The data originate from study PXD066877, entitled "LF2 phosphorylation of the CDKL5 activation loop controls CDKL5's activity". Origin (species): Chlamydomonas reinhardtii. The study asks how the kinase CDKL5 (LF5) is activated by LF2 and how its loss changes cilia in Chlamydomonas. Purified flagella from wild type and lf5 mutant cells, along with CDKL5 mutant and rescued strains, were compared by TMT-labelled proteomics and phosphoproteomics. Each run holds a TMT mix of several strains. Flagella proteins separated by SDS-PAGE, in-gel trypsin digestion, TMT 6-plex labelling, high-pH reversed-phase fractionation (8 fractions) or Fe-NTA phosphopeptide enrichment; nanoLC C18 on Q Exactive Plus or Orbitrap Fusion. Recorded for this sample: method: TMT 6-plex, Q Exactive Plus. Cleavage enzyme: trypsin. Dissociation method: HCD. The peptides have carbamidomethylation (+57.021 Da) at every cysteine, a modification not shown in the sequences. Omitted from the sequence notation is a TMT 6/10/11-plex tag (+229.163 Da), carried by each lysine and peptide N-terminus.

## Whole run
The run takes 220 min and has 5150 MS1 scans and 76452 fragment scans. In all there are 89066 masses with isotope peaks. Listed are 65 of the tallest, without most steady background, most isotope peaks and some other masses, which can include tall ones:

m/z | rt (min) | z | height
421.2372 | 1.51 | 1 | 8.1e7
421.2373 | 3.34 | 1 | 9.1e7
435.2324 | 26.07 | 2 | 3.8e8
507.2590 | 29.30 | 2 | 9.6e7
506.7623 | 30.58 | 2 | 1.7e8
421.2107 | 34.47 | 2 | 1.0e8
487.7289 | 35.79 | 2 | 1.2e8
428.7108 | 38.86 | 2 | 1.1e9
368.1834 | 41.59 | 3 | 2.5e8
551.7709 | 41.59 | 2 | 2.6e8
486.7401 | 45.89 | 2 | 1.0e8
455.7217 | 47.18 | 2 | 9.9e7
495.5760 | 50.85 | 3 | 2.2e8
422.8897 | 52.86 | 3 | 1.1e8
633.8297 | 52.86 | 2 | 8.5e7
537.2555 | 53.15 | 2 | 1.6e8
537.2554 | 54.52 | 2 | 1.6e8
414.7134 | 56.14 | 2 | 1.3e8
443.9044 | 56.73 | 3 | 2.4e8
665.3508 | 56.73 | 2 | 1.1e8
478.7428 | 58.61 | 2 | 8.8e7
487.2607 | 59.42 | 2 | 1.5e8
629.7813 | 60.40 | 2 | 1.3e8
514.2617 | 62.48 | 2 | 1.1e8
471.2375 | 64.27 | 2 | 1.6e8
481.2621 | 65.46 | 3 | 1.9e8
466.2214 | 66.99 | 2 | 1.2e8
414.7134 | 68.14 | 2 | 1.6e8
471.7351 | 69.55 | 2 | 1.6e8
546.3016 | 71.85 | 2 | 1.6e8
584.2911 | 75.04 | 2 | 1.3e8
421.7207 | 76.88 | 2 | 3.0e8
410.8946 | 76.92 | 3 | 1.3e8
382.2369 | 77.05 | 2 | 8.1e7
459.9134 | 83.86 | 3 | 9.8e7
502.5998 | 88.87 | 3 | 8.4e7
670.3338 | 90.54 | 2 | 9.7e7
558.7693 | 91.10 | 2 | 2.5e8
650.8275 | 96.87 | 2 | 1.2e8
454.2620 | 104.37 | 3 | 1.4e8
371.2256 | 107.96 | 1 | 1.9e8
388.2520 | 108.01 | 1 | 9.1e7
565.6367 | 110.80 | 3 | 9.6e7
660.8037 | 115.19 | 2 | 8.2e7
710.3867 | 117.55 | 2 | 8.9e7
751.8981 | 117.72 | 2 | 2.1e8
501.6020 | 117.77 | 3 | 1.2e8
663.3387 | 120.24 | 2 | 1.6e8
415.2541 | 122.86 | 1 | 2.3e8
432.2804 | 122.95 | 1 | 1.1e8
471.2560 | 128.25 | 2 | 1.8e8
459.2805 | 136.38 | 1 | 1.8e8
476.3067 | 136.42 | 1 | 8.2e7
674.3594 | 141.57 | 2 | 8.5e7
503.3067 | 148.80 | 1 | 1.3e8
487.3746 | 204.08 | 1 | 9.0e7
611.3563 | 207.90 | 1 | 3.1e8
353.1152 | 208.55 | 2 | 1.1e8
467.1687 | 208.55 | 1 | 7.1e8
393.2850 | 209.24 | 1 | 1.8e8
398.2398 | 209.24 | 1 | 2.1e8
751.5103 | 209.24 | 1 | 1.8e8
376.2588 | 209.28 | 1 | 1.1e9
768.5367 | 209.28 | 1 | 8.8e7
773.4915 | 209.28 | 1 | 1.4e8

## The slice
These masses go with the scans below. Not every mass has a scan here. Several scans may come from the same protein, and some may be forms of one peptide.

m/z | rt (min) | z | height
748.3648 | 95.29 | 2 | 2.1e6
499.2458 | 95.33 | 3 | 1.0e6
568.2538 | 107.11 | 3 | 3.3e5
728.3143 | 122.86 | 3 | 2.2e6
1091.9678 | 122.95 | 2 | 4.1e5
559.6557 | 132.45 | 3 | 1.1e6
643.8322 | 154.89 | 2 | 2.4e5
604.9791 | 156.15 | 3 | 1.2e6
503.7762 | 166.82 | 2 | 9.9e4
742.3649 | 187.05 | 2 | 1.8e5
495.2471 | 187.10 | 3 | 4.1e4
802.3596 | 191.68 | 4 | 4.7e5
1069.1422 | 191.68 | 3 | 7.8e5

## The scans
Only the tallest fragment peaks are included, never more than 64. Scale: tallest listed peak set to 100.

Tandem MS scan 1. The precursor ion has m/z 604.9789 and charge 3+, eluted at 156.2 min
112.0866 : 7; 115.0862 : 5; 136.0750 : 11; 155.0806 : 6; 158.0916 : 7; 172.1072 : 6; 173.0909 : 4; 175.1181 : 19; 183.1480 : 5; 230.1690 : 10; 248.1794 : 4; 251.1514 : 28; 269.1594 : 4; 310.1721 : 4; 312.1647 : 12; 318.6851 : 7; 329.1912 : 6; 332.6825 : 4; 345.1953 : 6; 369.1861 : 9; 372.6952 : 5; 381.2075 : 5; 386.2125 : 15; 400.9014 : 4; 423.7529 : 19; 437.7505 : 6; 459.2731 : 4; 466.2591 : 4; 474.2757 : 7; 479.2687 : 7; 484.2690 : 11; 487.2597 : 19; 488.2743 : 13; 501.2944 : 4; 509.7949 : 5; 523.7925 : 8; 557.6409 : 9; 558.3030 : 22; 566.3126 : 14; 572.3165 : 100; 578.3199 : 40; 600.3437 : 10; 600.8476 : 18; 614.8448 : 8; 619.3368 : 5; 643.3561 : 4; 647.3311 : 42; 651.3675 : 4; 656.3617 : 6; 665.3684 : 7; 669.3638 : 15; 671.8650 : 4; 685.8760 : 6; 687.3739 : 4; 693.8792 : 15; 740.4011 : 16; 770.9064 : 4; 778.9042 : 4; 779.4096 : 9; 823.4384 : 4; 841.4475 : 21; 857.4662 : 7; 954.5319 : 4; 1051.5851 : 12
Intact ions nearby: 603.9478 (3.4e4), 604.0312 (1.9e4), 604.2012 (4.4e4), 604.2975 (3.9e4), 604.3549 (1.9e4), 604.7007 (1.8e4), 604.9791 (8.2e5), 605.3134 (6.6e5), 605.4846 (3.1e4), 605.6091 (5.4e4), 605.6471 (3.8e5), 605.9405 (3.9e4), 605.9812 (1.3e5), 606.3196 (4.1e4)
Potential peptides:
- DRYPLTAS[+79.9663]LTGPGR [very strong, 99%]
Source protein: Uncharacterized protein (CHLRE_13g567363v5, A0A2K3CZD8)
Annotated peaks: 175.1181 [y1+], 329.1912 [y3+], 386.2125 [y4+], 487.2597 [y5+], 600.3437 [y6+], 345.1953 [b1+], 501.2944 [b2+], 251.1514 [b2++], 332.6825 [b3++], 381.2075 [b4++], 437.7505 [b5++], 488.2743 [b6++], 523.7925 [b7++], 158.0916 [y1-NH3+], 312.1647 [y3-NH3+], 369.1861 [y4-NH3+], 669.3638 [y7-H3PO4+], 740.4011 [y8-H3PO4+], 841.4475 [y9-H3PO4+], 954.5319 [y10-H3PO4+], 1051.5851 [y11-H3PO4+], 685.8760 [y13-H3PO4++], 484.2690 [b2-NH3+], 647.3311 [b3-NH3+], 372.6952 [b4-NH3++], 857.4662 [b5-NH3+], 479.2687 [b6-H2O++], 558.3030 [b8-H3PO4++], 614.8448 [b9-H3PO4++], 665.3684 [b10-H3PO4++], 693.8792 [b11-H3PO4++], 572.3165 [precursor-H3PO4+++], 155.0806 [internal GP], 173.0909 [internal TA], 112.0866 [imm(R-NH3)], 136.0750 [imm(Y)], 230.1690 [tag ion]

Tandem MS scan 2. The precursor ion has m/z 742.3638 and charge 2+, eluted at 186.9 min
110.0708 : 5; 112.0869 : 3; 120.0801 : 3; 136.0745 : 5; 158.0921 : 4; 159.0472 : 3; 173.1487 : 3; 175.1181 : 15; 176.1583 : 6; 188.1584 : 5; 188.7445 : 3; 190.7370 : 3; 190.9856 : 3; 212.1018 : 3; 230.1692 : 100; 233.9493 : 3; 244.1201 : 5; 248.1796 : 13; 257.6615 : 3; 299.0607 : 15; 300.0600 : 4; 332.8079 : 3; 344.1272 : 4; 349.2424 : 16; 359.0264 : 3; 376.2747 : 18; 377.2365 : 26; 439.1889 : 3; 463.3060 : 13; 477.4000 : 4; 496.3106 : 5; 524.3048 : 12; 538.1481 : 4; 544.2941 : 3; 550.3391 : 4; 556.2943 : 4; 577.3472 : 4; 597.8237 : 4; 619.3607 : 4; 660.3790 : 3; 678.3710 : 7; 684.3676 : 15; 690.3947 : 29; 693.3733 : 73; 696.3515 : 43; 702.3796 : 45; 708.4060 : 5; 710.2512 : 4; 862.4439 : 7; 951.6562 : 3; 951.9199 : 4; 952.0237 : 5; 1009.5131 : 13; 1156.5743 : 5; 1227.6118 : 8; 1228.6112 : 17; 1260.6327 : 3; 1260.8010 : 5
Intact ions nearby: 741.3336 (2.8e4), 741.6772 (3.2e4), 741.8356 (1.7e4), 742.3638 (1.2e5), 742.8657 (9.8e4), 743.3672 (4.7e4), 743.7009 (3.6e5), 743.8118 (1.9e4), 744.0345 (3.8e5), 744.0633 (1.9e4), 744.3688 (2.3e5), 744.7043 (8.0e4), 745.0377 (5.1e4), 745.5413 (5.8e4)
Potential peptides:
- FFGDAS[+79.9663]SSK [strong, 95%]
- FFGDASS[+79.9663]SK [very weak, 5%]
These differ only in where the modification sits.
Source protein: Uncharacterized protein (CHLRE_01g012800v5, A8HPD5)
Annotated peaks (first sequence): 376.2747 [y1+], 463.3060 [y2+], 550.3391 [y3+], 377.2365 [b1+], 524.3048 [b2+], 696.3515 [b4+], 619.3607 [y4-H3PO4+], 690.3947 [y5-H3PO4+], 862.4439 [y7-H3PO4+], 1009.5131 [y8-H3PO4+], 349.2424 [a1+], 496.3106 [a2+], 693.3733 [precursor-H3PO4++], 120.0801 [imm(F)], 230.1692 [tag ion]

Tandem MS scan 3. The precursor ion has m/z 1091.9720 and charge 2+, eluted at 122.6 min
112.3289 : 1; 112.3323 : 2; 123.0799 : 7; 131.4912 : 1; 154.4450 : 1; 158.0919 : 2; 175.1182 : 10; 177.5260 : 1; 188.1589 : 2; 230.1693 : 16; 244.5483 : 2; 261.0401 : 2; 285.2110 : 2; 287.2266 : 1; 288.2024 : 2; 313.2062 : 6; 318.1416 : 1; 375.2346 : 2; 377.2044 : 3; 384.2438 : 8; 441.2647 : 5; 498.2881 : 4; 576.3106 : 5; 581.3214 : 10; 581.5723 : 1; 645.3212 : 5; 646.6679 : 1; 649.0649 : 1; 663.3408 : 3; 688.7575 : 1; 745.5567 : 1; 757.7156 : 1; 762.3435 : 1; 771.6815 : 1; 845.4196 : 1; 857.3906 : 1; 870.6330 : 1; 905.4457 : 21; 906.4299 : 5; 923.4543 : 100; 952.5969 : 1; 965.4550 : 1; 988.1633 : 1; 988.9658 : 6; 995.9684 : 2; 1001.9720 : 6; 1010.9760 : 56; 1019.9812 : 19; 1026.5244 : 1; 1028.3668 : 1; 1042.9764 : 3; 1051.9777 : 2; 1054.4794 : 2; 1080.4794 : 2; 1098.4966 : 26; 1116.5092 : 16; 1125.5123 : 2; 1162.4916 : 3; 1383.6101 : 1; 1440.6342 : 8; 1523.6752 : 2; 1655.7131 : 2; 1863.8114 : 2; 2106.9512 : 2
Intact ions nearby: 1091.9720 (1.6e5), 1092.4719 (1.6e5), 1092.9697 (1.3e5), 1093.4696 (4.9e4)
Potential peptides:
- M[+15.9949]AGGT[+79.9663]GGGGSSDPYSGGSSLR [very strong, 99%]
Source protein: Uncharacterized protein (CHLRE_01g012800v5, A8HPD5)
Annotated peaks: 175.1182 [y1+], 288.2024 [y2+], 375.2346 [y3+], 576.3106 [y6+], 663.3408 [y7+], 923.4543 [y9+], 1125.5123 [y11+], 1383.6101 [y15+], 1440.6342 [y16+], 377.2044 [b1+], 158.0919 [y1-NH3+], 905.4457 [y9-H2O+], 906.4299 [y9-NH3+], 1523.6752 [y17-H3PO4+], 762.3435 [y17-H3PO4++], 384.2438 [b2-CH4SO+], 441.2647 [b3-CH4SO+], 498.2881 [b4-CH4SO+], 645.3212 [b5-H3PO4+], 1162.4916 [b12-H3PO4+], 1042.9764 [precursor-H3PO4++], 230.1693 [tag ion]

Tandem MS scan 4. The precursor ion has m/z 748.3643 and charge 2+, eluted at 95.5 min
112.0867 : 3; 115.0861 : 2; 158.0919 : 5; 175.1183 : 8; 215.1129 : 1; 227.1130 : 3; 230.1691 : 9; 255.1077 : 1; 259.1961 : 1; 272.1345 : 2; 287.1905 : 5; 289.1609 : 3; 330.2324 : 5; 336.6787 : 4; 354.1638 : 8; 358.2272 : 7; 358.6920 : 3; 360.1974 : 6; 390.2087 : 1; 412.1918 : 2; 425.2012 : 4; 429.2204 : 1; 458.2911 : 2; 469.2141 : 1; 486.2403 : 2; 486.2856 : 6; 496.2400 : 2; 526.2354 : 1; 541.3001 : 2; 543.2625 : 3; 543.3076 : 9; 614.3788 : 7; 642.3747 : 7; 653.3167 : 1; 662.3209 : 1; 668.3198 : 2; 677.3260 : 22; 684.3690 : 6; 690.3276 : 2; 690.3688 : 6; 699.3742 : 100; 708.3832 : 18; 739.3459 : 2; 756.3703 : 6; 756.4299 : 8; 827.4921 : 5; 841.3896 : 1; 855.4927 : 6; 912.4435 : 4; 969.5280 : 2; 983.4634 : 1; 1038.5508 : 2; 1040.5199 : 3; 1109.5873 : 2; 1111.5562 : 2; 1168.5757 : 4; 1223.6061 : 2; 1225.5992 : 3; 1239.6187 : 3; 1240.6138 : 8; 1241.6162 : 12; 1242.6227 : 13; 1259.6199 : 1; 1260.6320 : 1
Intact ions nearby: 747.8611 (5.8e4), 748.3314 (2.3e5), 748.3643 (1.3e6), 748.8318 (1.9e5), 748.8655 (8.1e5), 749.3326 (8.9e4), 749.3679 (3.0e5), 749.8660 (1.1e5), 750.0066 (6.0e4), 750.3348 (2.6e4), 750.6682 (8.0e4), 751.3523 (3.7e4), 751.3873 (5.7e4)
Potential peptides:
- GAQGVGGVGGS[+79.9663]AGGR [very strong, 99%]
Source protein: Flagellar associated protein (CHLRE_12g518050v5, A0A2K3D3W4)
Annotated peaks: 175.1183 [y1+], 289.1609 [y3+], 360.1974 [y4+], 287.1905 [b1+], 358.2272 [b2+], 486.2856 [b3+], 543.3076 [b4+], 642.3747 [b5+], 855.4927 [b8+], 969.5280 [b10+], 158.0919 [y1-NH3+], 215.1129 [y2-NH3+], 272.1345 [y3-NH3+], 429.2204 [y5-H3PO4+], 486.2403 [y6-H3PO4+], 543.2625 [y7-H3PO4+], 756.3703 [y10-H3PO4+], 1040.5199 [y13-H3PO4+], 1111.5562 [y14-H3PO4+], 1038.5508 [b11-H3PO4+], 1109.5873 [b12-H3PO4+], 259.1961 [a1+], 330.2324 [a2+], 458.2911 [a3+], 614.3788 [a5+], 827.4921 [a8+], 699.3742 [precursor-H3PO4++], 112.0867 [imm(R-NH3)], 230.1691 [tag ion]

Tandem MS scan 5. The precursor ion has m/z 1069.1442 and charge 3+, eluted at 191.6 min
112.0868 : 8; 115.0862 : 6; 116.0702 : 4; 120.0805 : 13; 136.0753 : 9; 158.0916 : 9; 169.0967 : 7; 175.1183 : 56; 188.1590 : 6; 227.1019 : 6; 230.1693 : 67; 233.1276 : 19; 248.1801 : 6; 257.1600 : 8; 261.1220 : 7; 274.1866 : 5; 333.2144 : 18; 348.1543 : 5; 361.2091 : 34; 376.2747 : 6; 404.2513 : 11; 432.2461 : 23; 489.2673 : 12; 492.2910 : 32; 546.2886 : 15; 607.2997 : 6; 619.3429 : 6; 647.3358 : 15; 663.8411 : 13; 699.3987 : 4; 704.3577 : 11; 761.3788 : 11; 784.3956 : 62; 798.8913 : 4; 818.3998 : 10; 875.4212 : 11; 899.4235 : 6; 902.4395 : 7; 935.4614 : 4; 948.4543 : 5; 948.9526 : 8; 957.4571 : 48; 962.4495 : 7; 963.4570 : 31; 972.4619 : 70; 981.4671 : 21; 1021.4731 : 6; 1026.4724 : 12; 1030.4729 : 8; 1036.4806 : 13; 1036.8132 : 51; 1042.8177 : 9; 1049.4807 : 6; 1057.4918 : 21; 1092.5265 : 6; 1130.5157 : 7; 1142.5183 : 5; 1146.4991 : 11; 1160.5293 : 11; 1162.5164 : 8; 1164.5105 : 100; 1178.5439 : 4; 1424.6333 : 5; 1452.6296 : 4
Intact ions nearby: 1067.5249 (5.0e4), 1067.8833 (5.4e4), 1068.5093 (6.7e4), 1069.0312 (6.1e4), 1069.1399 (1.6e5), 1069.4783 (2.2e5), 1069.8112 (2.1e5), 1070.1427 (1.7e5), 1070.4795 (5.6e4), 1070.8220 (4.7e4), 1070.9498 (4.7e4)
Potential peptides:
- MAGGTGGGGSSDPYSGGSS[+79.9663]LRGTDYEAFVR [weak, 60%]
- MAGGTGGGGSSDPYSGGS[+79.9663]SLRGTDYEAFVR [very weak, 30%]
- MAGGTGGGGSSDPYS[+79.9663]GGSSLRGTDYEAFVR [very weak, 5%]
These differ only in where the modification sits.
Source protein: Uncharacterized protein (CHLRE_01g012800v5, A8HPD5)
Annotated peaks (first sequence): 175.1183 [y1+], 274.1866 [y2+], 492.2910 [y4+], 784.3956 [y6+], 899.4235 [y7+], 1057.4918 [y9+], 607.2997 [y10++], 663.8411 [y11++], 361.2091 [b1+], 432.2461 [b2+], 489.2673 [b3+], 546.2886 [b4+], 647.3358 [b5+], 704.3577 [b6+], 761.3788 [b7+], 818.3998 [b8+], 875.4212 [b9+], 962.4495 [b10+], 1049.4807 [b11+], 1164.5105 [b12+], 1424.6333 [b14+], 158.0916 [y1-NH3+], 257.1600 [y2-NH3+], 798.8913 [y15-H3PO4++], 972.4619 [y18-H3PO4++], 1146.4991 [b12-H2O+], 1162.5164 [b24-H3PO4++], 333.2144 [a1+], 404.2513 [a2+], 619.3429 [a5+], 1036.4806 [precursor-H3PO4+++], 233.1276 [internal PY-CO], 261.1220 [internal PY], 348.1543 [internal PYS], 112.0868 [imm(R-NH3)], 120.0805 [imm(F)], 136.0753 [imm(Y)], 230.1693 [tag ion]

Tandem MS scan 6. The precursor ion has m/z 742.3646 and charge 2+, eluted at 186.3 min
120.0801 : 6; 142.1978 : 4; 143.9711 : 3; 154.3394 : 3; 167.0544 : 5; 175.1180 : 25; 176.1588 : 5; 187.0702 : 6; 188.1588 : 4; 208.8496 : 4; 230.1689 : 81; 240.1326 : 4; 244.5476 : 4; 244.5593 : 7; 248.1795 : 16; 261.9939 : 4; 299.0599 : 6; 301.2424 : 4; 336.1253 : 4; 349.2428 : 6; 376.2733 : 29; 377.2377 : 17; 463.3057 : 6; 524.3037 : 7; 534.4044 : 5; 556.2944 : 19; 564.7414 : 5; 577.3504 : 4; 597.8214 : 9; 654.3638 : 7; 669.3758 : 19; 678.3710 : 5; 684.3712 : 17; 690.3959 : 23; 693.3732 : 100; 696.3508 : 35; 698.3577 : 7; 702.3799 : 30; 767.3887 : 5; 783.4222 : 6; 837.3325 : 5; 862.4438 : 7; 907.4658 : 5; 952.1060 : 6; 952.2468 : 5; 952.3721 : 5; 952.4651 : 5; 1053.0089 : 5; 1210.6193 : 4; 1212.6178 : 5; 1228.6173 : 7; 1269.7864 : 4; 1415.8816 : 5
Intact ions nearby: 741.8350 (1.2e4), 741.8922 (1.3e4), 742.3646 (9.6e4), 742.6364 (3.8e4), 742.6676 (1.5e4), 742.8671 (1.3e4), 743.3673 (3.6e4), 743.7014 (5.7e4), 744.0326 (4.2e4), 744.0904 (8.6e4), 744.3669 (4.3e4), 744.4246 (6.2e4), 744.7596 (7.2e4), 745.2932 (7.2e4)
The same precursor as scan 2. A modification may sit on another residue here, which would move the fragments between the two sites. The peaks in common include that scan's b1+, b2+, b4+, y1+ and y2+.
Potential peptides:
- FFGDASS[+79.9663]SK [weak, 55%]
- FFGDAS[+79.9663]SSK [weak, 40%]
These differ only in where the modification sits.
Source protein: Uncharacterized protein (CHLRE_01g012800v5, A8HPD5)
Annotated peaks (first sequence): 376.2733 [y1+], 463.3057 [y2+], 377.2377 [b1+], 524.3037 [b2+], 696.3508 [b4+], 767.3887 [b5+], 690.3959 [y5-H3PO4+], 862.4438 [y7-H3PO4+], 349.2428 [a1+], 693.3732 [precursor-H3PO4++], 120.0801 [imm(F)], 230.1689 [tag ion]

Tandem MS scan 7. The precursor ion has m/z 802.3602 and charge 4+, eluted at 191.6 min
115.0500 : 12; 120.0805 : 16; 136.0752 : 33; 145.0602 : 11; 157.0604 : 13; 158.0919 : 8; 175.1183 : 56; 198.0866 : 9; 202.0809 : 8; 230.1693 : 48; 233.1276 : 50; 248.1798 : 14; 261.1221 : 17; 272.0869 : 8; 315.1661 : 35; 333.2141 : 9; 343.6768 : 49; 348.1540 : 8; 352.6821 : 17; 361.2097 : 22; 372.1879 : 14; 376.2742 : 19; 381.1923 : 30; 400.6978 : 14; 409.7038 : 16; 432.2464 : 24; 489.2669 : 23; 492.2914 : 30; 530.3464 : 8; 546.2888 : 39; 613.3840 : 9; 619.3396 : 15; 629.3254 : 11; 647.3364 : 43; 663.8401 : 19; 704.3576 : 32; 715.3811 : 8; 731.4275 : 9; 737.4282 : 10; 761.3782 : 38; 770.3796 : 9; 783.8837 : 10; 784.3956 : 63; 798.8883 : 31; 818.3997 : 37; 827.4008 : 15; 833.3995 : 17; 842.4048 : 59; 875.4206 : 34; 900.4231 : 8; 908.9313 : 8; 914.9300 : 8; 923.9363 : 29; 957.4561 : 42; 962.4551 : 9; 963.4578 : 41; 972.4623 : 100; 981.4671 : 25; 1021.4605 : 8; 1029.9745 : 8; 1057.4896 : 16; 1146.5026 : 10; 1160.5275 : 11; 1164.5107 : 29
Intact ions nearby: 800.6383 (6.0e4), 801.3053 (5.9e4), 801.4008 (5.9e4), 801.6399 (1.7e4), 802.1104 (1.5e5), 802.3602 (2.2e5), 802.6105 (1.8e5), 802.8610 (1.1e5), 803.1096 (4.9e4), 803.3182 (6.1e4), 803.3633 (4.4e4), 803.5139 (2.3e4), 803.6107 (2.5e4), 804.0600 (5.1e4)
Potential peptides:
- MAGGTGGGGSSDPYSGGSS[+79.9663]LRGTDYEAFVR picked at isotope +1 [moderate, 65%]
- MAGGTGGGGSSDPYSGGS[+79.9663]SLRGTDYEAFVR picked at isotope +1 [very weak, 30%]
These differ only in where the modification sits.
Source protein: Uncharacterized protein (CHLRE_01g012800v5, A8HPD5)
Annotated peaks (first sequence): 175.1183 [y1+], 492.2914 [y4+], 784.3956 [y6+], 1057.4896 [y9+], 663.8401 [y11++], 361.2097 [b1+], 432.2464 [b2+], 489.2669 [b3+], 546.2888 [b4+], 647.3364 [b5+], 704.3576 [b6+], 761.3782 [b7+], 818.3997 [b8+], 875.4206 [b9+], 962.4551 [b10+], 1164.5107 [b12+], 158.0919 [y1-NH3+], 770.3796 [y14-H3PO4++], 798.8883 [y15-H3PO4++], 842.4048 [y16-H3PO4++], 923.9363 [y17-H3PO4++], 972.4623 [y18-H3PO4++], 1029.9745 [y19-H3PO4++], 629.3254 [b5-H2O+], 1146.5026 [b12-H2O+], 333.2141 [a1+], 619.3396 [a5+], 115.0500 [internal GG], 145.0602 [internal GS], 202.0809 [internal GGS], 233.1276 [internal PY-CO], 261.1221 [internal PY], 348.1540 [internal PYS], 120.0805 [imm(F)], 136.0752 [imm(Y)], 230.1693 [tag ion], 963.4578 [b10+ M+1]

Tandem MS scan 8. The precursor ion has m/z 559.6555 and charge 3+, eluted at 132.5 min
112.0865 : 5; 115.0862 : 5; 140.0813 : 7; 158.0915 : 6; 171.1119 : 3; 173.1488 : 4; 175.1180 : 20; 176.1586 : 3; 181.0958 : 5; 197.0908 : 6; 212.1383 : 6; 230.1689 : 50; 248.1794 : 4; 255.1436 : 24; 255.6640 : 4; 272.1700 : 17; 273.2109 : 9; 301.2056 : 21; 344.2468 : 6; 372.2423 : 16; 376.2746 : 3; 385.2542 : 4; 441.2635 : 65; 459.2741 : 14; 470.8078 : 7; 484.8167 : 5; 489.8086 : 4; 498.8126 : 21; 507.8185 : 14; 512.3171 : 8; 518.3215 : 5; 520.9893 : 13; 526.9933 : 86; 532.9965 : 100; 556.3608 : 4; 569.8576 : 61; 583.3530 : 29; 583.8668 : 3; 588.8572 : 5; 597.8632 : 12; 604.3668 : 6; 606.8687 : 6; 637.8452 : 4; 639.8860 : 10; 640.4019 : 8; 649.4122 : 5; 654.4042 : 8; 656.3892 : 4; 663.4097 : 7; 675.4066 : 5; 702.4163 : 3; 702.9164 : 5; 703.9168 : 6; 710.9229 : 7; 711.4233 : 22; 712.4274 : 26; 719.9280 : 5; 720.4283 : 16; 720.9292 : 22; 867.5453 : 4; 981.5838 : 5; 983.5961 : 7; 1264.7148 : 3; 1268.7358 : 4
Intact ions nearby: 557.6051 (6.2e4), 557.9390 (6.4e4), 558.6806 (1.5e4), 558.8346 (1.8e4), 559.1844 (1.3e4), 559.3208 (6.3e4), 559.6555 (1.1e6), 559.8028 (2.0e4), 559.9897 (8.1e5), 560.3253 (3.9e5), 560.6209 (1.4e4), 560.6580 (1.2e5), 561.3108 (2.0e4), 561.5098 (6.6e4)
Potential peptides:
- AAS[+79.9663]PTKPTLPR [strong, 90%]
- AASPT[+79.9663]KPTLPR [very weak, 10%]
These differ only in where the modification sits.
Source protein: Uncharacterized protein (CHLRE_13g567363v5, A0A2K3CZD8)
Annotated peaks (first sequence): 175.1180 [y1+], 272.1700 [y2+], 385.2542 [y3+], 583.3530 [y5+], 470.8078 [y6++], 569.8576 [y8++], 301.2056 [b1+], 372.2423 [b2+], 158.0915 [y1-NH3+], 255.1436 [y2-NH3+], 604.3668 [y9-H3PO4++], 639.8860 [y10-H3PO4++], 441.2635 [b3-H3PO4+], 498.8126 [b6-H3PO4++], 597.8632 [b8-H3PO4++], 637.8452 [b8-H2O++], 654.4042 [b9-H3PO4++], 273.2109 [a1+], 344.2468 [a2+], 526.9933 [precursor-H3PO4+++], 556.3608 [internal PTK], 867.5453 [internal PTKPTL], 112.0865 [imm(R-NH3)], 230.1689 [tag ion]

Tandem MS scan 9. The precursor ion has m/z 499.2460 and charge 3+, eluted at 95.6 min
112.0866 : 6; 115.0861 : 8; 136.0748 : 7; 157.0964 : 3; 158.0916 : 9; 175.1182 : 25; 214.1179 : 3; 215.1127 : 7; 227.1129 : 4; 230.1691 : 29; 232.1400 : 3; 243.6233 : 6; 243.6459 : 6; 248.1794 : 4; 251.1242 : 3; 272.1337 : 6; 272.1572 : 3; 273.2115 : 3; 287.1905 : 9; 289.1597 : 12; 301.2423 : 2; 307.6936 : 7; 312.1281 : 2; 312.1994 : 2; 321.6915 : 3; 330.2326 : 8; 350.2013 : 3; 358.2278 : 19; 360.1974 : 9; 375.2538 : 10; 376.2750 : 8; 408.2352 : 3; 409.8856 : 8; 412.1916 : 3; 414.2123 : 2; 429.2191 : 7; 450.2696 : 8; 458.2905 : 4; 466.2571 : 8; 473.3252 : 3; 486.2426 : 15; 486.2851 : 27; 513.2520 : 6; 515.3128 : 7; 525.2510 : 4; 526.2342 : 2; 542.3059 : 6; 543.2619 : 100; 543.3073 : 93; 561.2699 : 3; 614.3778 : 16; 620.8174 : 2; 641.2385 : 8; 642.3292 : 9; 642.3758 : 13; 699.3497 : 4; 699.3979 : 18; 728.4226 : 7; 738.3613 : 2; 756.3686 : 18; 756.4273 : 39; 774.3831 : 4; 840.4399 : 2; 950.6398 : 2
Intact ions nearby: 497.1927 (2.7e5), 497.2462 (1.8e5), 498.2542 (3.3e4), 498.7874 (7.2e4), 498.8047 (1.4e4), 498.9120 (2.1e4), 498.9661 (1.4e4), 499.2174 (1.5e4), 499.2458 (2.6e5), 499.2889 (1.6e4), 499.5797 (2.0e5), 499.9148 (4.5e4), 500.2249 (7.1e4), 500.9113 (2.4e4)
Same neutral mass as scan 4, at another charge and at about the same time. Shared peaks include that scan's b1+, b2+, b3+, b4+, b5+, y1+, y3+ and y4+.
Potential peptides:
- GAQGVGGVGGS[+79.9663]AGGR [very strong, 99%]
Source protein: Flagellar associated protein (CHLRE_12g518050v5, A0A2K3D3W4)
Annotated peaks: 175.1182 [y1+], 232.1400 [y2+], 289.1597 [y3+], 360.1974 [y4+], 641.2385 [y7+], 287.1905 [b1+], 358.2278 [b2+], 486.2851 [b3+], 543.3073 [b4+], 642.3758 [b5+], 699.3979 [b6+], 158.0916 [y1-NH3+], 215.1127 [y2-NH3+], 272.1337 [y3-NH3+], 429.2191 [y5-H3PO4+], 486.2426 [y6-H3PO4+], 243.6233 [y6-H3PO4++], 543.2619 [y7-H3PO4+], 642.3292 [y8-H3PO4+], 699.3497 [y9-H3PO4+], 756.3686 [y10-H3PO4+], 330.2326 [a2+], 458.2905 [a3+], 515.3128 [a4+], 614.3778 [a5+], 157.0964 [internal GV], 214.1179 [internal GVG], 112.0866 [imm(R-NH3)], 230.1691 [tag ion]

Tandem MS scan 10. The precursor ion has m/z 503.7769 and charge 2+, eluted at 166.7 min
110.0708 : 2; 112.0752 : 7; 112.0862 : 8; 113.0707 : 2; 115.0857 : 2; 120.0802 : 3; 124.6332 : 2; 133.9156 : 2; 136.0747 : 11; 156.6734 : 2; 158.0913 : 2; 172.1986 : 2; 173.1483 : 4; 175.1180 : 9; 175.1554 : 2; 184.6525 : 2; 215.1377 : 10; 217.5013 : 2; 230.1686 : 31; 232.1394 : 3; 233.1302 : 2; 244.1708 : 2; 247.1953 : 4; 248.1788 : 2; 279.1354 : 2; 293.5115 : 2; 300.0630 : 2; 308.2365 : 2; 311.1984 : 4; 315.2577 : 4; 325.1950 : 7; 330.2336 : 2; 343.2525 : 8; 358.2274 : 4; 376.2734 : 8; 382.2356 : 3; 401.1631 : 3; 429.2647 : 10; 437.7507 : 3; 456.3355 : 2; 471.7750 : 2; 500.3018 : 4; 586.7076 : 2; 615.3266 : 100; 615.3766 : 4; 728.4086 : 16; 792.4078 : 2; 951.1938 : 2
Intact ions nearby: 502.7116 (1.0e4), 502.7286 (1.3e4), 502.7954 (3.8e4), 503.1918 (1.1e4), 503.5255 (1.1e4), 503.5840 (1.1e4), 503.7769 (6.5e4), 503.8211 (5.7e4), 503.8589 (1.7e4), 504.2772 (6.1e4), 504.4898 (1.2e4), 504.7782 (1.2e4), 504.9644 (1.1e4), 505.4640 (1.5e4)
Potential peptides:
- QAADIM[+15.9949]L [strong, 90%]
Source protein: Uncharacterized protein (CHLRE_01g012800v5, A8HPD5)
Annotated peaks: 279.1354 [y2+], 358.2274 [b1+], 429.2647 [b2+], 500.3018 [b3+], 615.3266 [b4+], 728.4086 [b5+], 215.1377 [y2-CH4SO+], 330.2336 [a1+], 471.7750 [precursor-CH4SO++], 230.1686 [tag ion]

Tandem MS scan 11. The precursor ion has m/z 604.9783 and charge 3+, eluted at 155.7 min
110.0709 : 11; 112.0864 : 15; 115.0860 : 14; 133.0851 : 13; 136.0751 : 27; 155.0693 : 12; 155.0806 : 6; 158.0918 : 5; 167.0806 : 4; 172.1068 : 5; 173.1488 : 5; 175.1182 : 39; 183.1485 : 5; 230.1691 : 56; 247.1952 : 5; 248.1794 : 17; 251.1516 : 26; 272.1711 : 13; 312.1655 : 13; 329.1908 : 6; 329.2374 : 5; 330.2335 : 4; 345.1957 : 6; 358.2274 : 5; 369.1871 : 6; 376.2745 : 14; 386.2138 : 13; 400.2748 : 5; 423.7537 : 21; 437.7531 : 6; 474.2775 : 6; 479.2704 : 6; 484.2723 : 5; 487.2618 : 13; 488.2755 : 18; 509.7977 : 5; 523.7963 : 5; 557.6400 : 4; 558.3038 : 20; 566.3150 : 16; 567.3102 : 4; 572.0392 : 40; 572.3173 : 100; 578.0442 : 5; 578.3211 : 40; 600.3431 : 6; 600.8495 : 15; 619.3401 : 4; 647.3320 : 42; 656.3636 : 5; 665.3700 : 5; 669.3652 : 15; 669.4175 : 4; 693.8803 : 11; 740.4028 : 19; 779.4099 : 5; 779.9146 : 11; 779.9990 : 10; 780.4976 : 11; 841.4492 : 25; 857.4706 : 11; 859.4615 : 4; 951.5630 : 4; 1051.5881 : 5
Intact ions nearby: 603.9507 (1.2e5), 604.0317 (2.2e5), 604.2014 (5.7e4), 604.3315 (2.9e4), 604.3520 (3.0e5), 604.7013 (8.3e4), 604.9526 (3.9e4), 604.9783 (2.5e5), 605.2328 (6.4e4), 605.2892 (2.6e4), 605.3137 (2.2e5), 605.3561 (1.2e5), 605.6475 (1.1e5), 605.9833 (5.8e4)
Same precursor as scan 1. Recurring here: that scan's b5++, b6++, b7++, y1+, y3+, y4+, y5+ and y6+.
Potential peptides:
- DRYPLTAS[+79.9663]LTGPGR [very strong, 99%]
Source protein: Uncharacterized protein (CHLRE_13g567363v5, A0A2K3CZD8)
Annotated peaks: 175.1182 [y1+], 329.1908 [y3+], 386.2138 [y4+], 487.2618 [y5+], 600.3431 [y6+], 345.1957 [b1+], 251.1516 [b2++], 437.7531 [b5++], 488.2755 [b6++], 523.7963 [b7++], 158.0918 [y1-NH3+], 312.1655 [y3-NH3+], 369.1871 [y4-NH3+], 669.3652 [y7-H3PO4+], 740.4028 [y8-H3PO4+], 841.4492 [y9-H3PO4+], 1051.5881 [y11-H3PO4+], 484.2723 [b2-NH3+], 647.3320 [b3-NH3+], 857.4706 [b5-NH3+], 479.2704 [b6-H2O++], 558.3038 [b8-H3PO4++], 665.3700 [b10-H3PO4++], 693.8803 [b11-H3PO4++], 572.3173 [precursor-H3PO4+++], 155.0806 [internal GP], 112.0864 [imm(R-NH3)], 136.0751 [imm(Y)], 230.1691 [tag ion]

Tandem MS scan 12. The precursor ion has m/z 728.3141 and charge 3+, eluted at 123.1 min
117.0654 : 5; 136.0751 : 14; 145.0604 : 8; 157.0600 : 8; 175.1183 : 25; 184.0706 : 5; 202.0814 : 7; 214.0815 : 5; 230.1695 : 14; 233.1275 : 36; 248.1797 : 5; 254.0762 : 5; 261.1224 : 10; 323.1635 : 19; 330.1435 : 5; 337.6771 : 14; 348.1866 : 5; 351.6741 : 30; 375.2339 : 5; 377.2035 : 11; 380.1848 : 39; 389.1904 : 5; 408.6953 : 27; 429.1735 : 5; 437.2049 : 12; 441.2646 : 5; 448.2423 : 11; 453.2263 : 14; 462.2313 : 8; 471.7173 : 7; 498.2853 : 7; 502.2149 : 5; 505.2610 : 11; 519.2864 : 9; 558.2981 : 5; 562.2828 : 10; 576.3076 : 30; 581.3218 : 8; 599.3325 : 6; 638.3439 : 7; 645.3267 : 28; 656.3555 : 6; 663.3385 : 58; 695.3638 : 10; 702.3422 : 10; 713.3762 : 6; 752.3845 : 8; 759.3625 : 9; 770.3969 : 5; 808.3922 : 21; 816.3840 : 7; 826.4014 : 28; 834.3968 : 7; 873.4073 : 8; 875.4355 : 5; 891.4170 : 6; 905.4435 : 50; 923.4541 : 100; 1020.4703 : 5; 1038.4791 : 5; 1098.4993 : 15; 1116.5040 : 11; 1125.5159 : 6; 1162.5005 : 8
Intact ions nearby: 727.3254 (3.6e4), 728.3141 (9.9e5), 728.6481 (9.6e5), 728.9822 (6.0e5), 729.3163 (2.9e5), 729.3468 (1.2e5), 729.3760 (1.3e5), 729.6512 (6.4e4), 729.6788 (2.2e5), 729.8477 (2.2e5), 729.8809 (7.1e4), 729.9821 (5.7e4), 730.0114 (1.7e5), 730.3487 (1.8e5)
The same neutral mass as scan 3, in a different charge state and at about the same time. Shared peaks include scan 3's b1+, y1+, y3+, y6+, y7+, y9+ and y11+.
Potential peptides:
- M[+15.9949]AGGT[+79.9663]GGGGSSDPYSGGSSLR [very strong, 99%]
Source protein: Uncharacterized protein (CHLRE_01g012800v5, A8HPD5)
Annotated peaks: 175.1183 [y1+], 375.2339 [y3+], 519.2864 [y5+], 576.3076 [y6+], 663.3385 [y7+], 826.4014 [y8+], 923.4541 [y9+], 462.2313 [y9++], 1038.4791 [y10+], 1125.5159 [y11+], 377.2035 [b1+], 448.2423 [b2+], 505.2610 [b3+], 562.2828 [b4+], 558.2981 [y6-H2O+], 808.3922 [y8-H2O+], 905.4435 [y9-H2O+], 453.2263 [y9-H2O++], 1020.4703 [y10-H2O+], 441.2646 [b3-CH4SO+], 498.2853 [b4-CH4SO+], 702.3422 [b6-H3PO4+], 759.3625 [b7-H3PO4+], 816.3840 [b8-H3PO4+], 873.4073 [b9-H3PO4+], 1162.5005 [b12-H3PO4+], 117.0654 [internal GS-CO], 145.0604 [internal GS], 184.0706 [internal GGS-H2O], 202.0814 [internal GGS], 233.1275 [internal PY-CO], 261.1224 [internal PY], 136.0751 [imm(Y)], 230.1695 [tag ion]

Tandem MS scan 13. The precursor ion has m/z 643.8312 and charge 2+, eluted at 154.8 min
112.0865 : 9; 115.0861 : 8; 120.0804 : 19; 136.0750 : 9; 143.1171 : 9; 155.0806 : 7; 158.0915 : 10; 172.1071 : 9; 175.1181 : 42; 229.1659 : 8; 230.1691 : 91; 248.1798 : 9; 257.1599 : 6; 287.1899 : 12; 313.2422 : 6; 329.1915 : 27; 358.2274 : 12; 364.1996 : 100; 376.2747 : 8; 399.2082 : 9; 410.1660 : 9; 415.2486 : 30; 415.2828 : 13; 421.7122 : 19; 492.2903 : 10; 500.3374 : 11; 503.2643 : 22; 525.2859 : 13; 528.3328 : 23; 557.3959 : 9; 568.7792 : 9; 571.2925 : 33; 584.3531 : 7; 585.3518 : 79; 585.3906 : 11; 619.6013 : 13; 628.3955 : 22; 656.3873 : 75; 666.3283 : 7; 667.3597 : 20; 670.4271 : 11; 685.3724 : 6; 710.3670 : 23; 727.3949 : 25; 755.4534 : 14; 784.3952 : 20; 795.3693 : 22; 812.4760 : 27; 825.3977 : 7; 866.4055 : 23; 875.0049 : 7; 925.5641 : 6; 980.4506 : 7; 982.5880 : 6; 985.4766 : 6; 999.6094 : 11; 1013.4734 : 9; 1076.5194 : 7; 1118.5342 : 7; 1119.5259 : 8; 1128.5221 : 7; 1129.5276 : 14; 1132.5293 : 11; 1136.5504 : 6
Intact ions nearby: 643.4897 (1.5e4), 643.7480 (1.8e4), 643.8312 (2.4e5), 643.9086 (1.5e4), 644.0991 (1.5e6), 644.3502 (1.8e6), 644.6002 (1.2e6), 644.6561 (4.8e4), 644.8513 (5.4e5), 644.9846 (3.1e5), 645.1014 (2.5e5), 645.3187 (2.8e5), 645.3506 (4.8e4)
Potential peptides:
- GTDYEAFVR [very strong, 99%]
Source protein: Uncharacterized protein (CHLRE_01g012800v5, A8HPD5)
Annotated peaks: 175.1181 [y1+], 492.2903 [y4+], 784.3952 [y6+], 287.1899 [b1+], 503.2643 [b3+], 666.3283 [b4+], 795.3693 [b5+], 866.4055 [b6+], 1013.4734 [b7+], 158.0915 [y1-NH3+], 257.1599 [y2-NH3+], 985.4766 [a7+], 112.0865 [imm(R-NH3)], 120.0804 [imm(F)], 136.0750 [imm(Y)], 230.1691 [tag ion]

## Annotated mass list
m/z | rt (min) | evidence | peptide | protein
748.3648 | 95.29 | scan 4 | GAQGVGGVGGS[+79.9663]AGGR | Flagellar associated protein (A0A2K3D3W4)
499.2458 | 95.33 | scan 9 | GAQGVGGVGGS[+79.9663]AGGR | Flagellar associated protein (A0A2K3D3W4)
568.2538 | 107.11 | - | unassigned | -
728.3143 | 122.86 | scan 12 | M[+15.9949]AGGT[+79.9663]GGGGSSDPYSGGSSLR | Uncharacterized protein (A8HPD5)
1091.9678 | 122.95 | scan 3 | M[+15.9949]AGGT[+79.9663]GGGGSSDPYSGGSSLR | Uncharacterized protein (A8HPD5)
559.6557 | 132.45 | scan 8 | AAS[+79.9663]PTKPTLPR (site uncertain) | Uncharacterized protein (A0A2K3CZD8)
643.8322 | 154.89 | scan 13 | GTDYEAFVR | Uncharacterized protein (A8HPD5)
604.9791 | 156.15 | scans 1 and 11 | DRYPLTAS[+79.9663]LTGPGR | Uncharacterized protein (A0A2K3CZD8)
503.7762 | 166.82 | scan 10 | QAADIM[+15.9949]L | Uncharacterized protein (A8HPD5)
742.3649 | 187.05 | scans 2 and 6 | FFGDAS[+79.9663]SSK (site uncertain) | Uncharacterized protein (A8HPD5)
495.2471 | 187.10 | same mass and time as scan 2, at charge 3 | FFGDAS[+79.9663]SSK (site uncertain) | Uncharacterized protein (A8HPD5)
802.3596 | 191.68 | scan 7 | MAGGTGGGGSSDPYSGGSS[+79.9663]LRGTDYEAFVR picked at isotope +1 (site uncertain) | Uncharacterized protein (A8HPD5)
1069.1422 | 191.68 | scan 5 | MAGGTGGGGSSDPYSGGSS[+79.9663]LRGTDYEAFVR (site uncertain) | Uncharacterized protein (A8HPD5)

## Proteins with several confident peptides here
- Scans 1, 8 and 11: 2 peptides of Uncharacterized protein (CHLRE_13g567363v5, A0A2K3CZD8). These scans cover residues 53-63 and 76-89 of its 490 residues.
- Scans 2, 3, 5, 6, 7, 10, 12 and 13: 5 peptides of Uncharacterized protein (CHLRE_01g012800v5, A8HPD5). These scans cover residues 372-401, 410-418 and 441-447 of its 447 residues.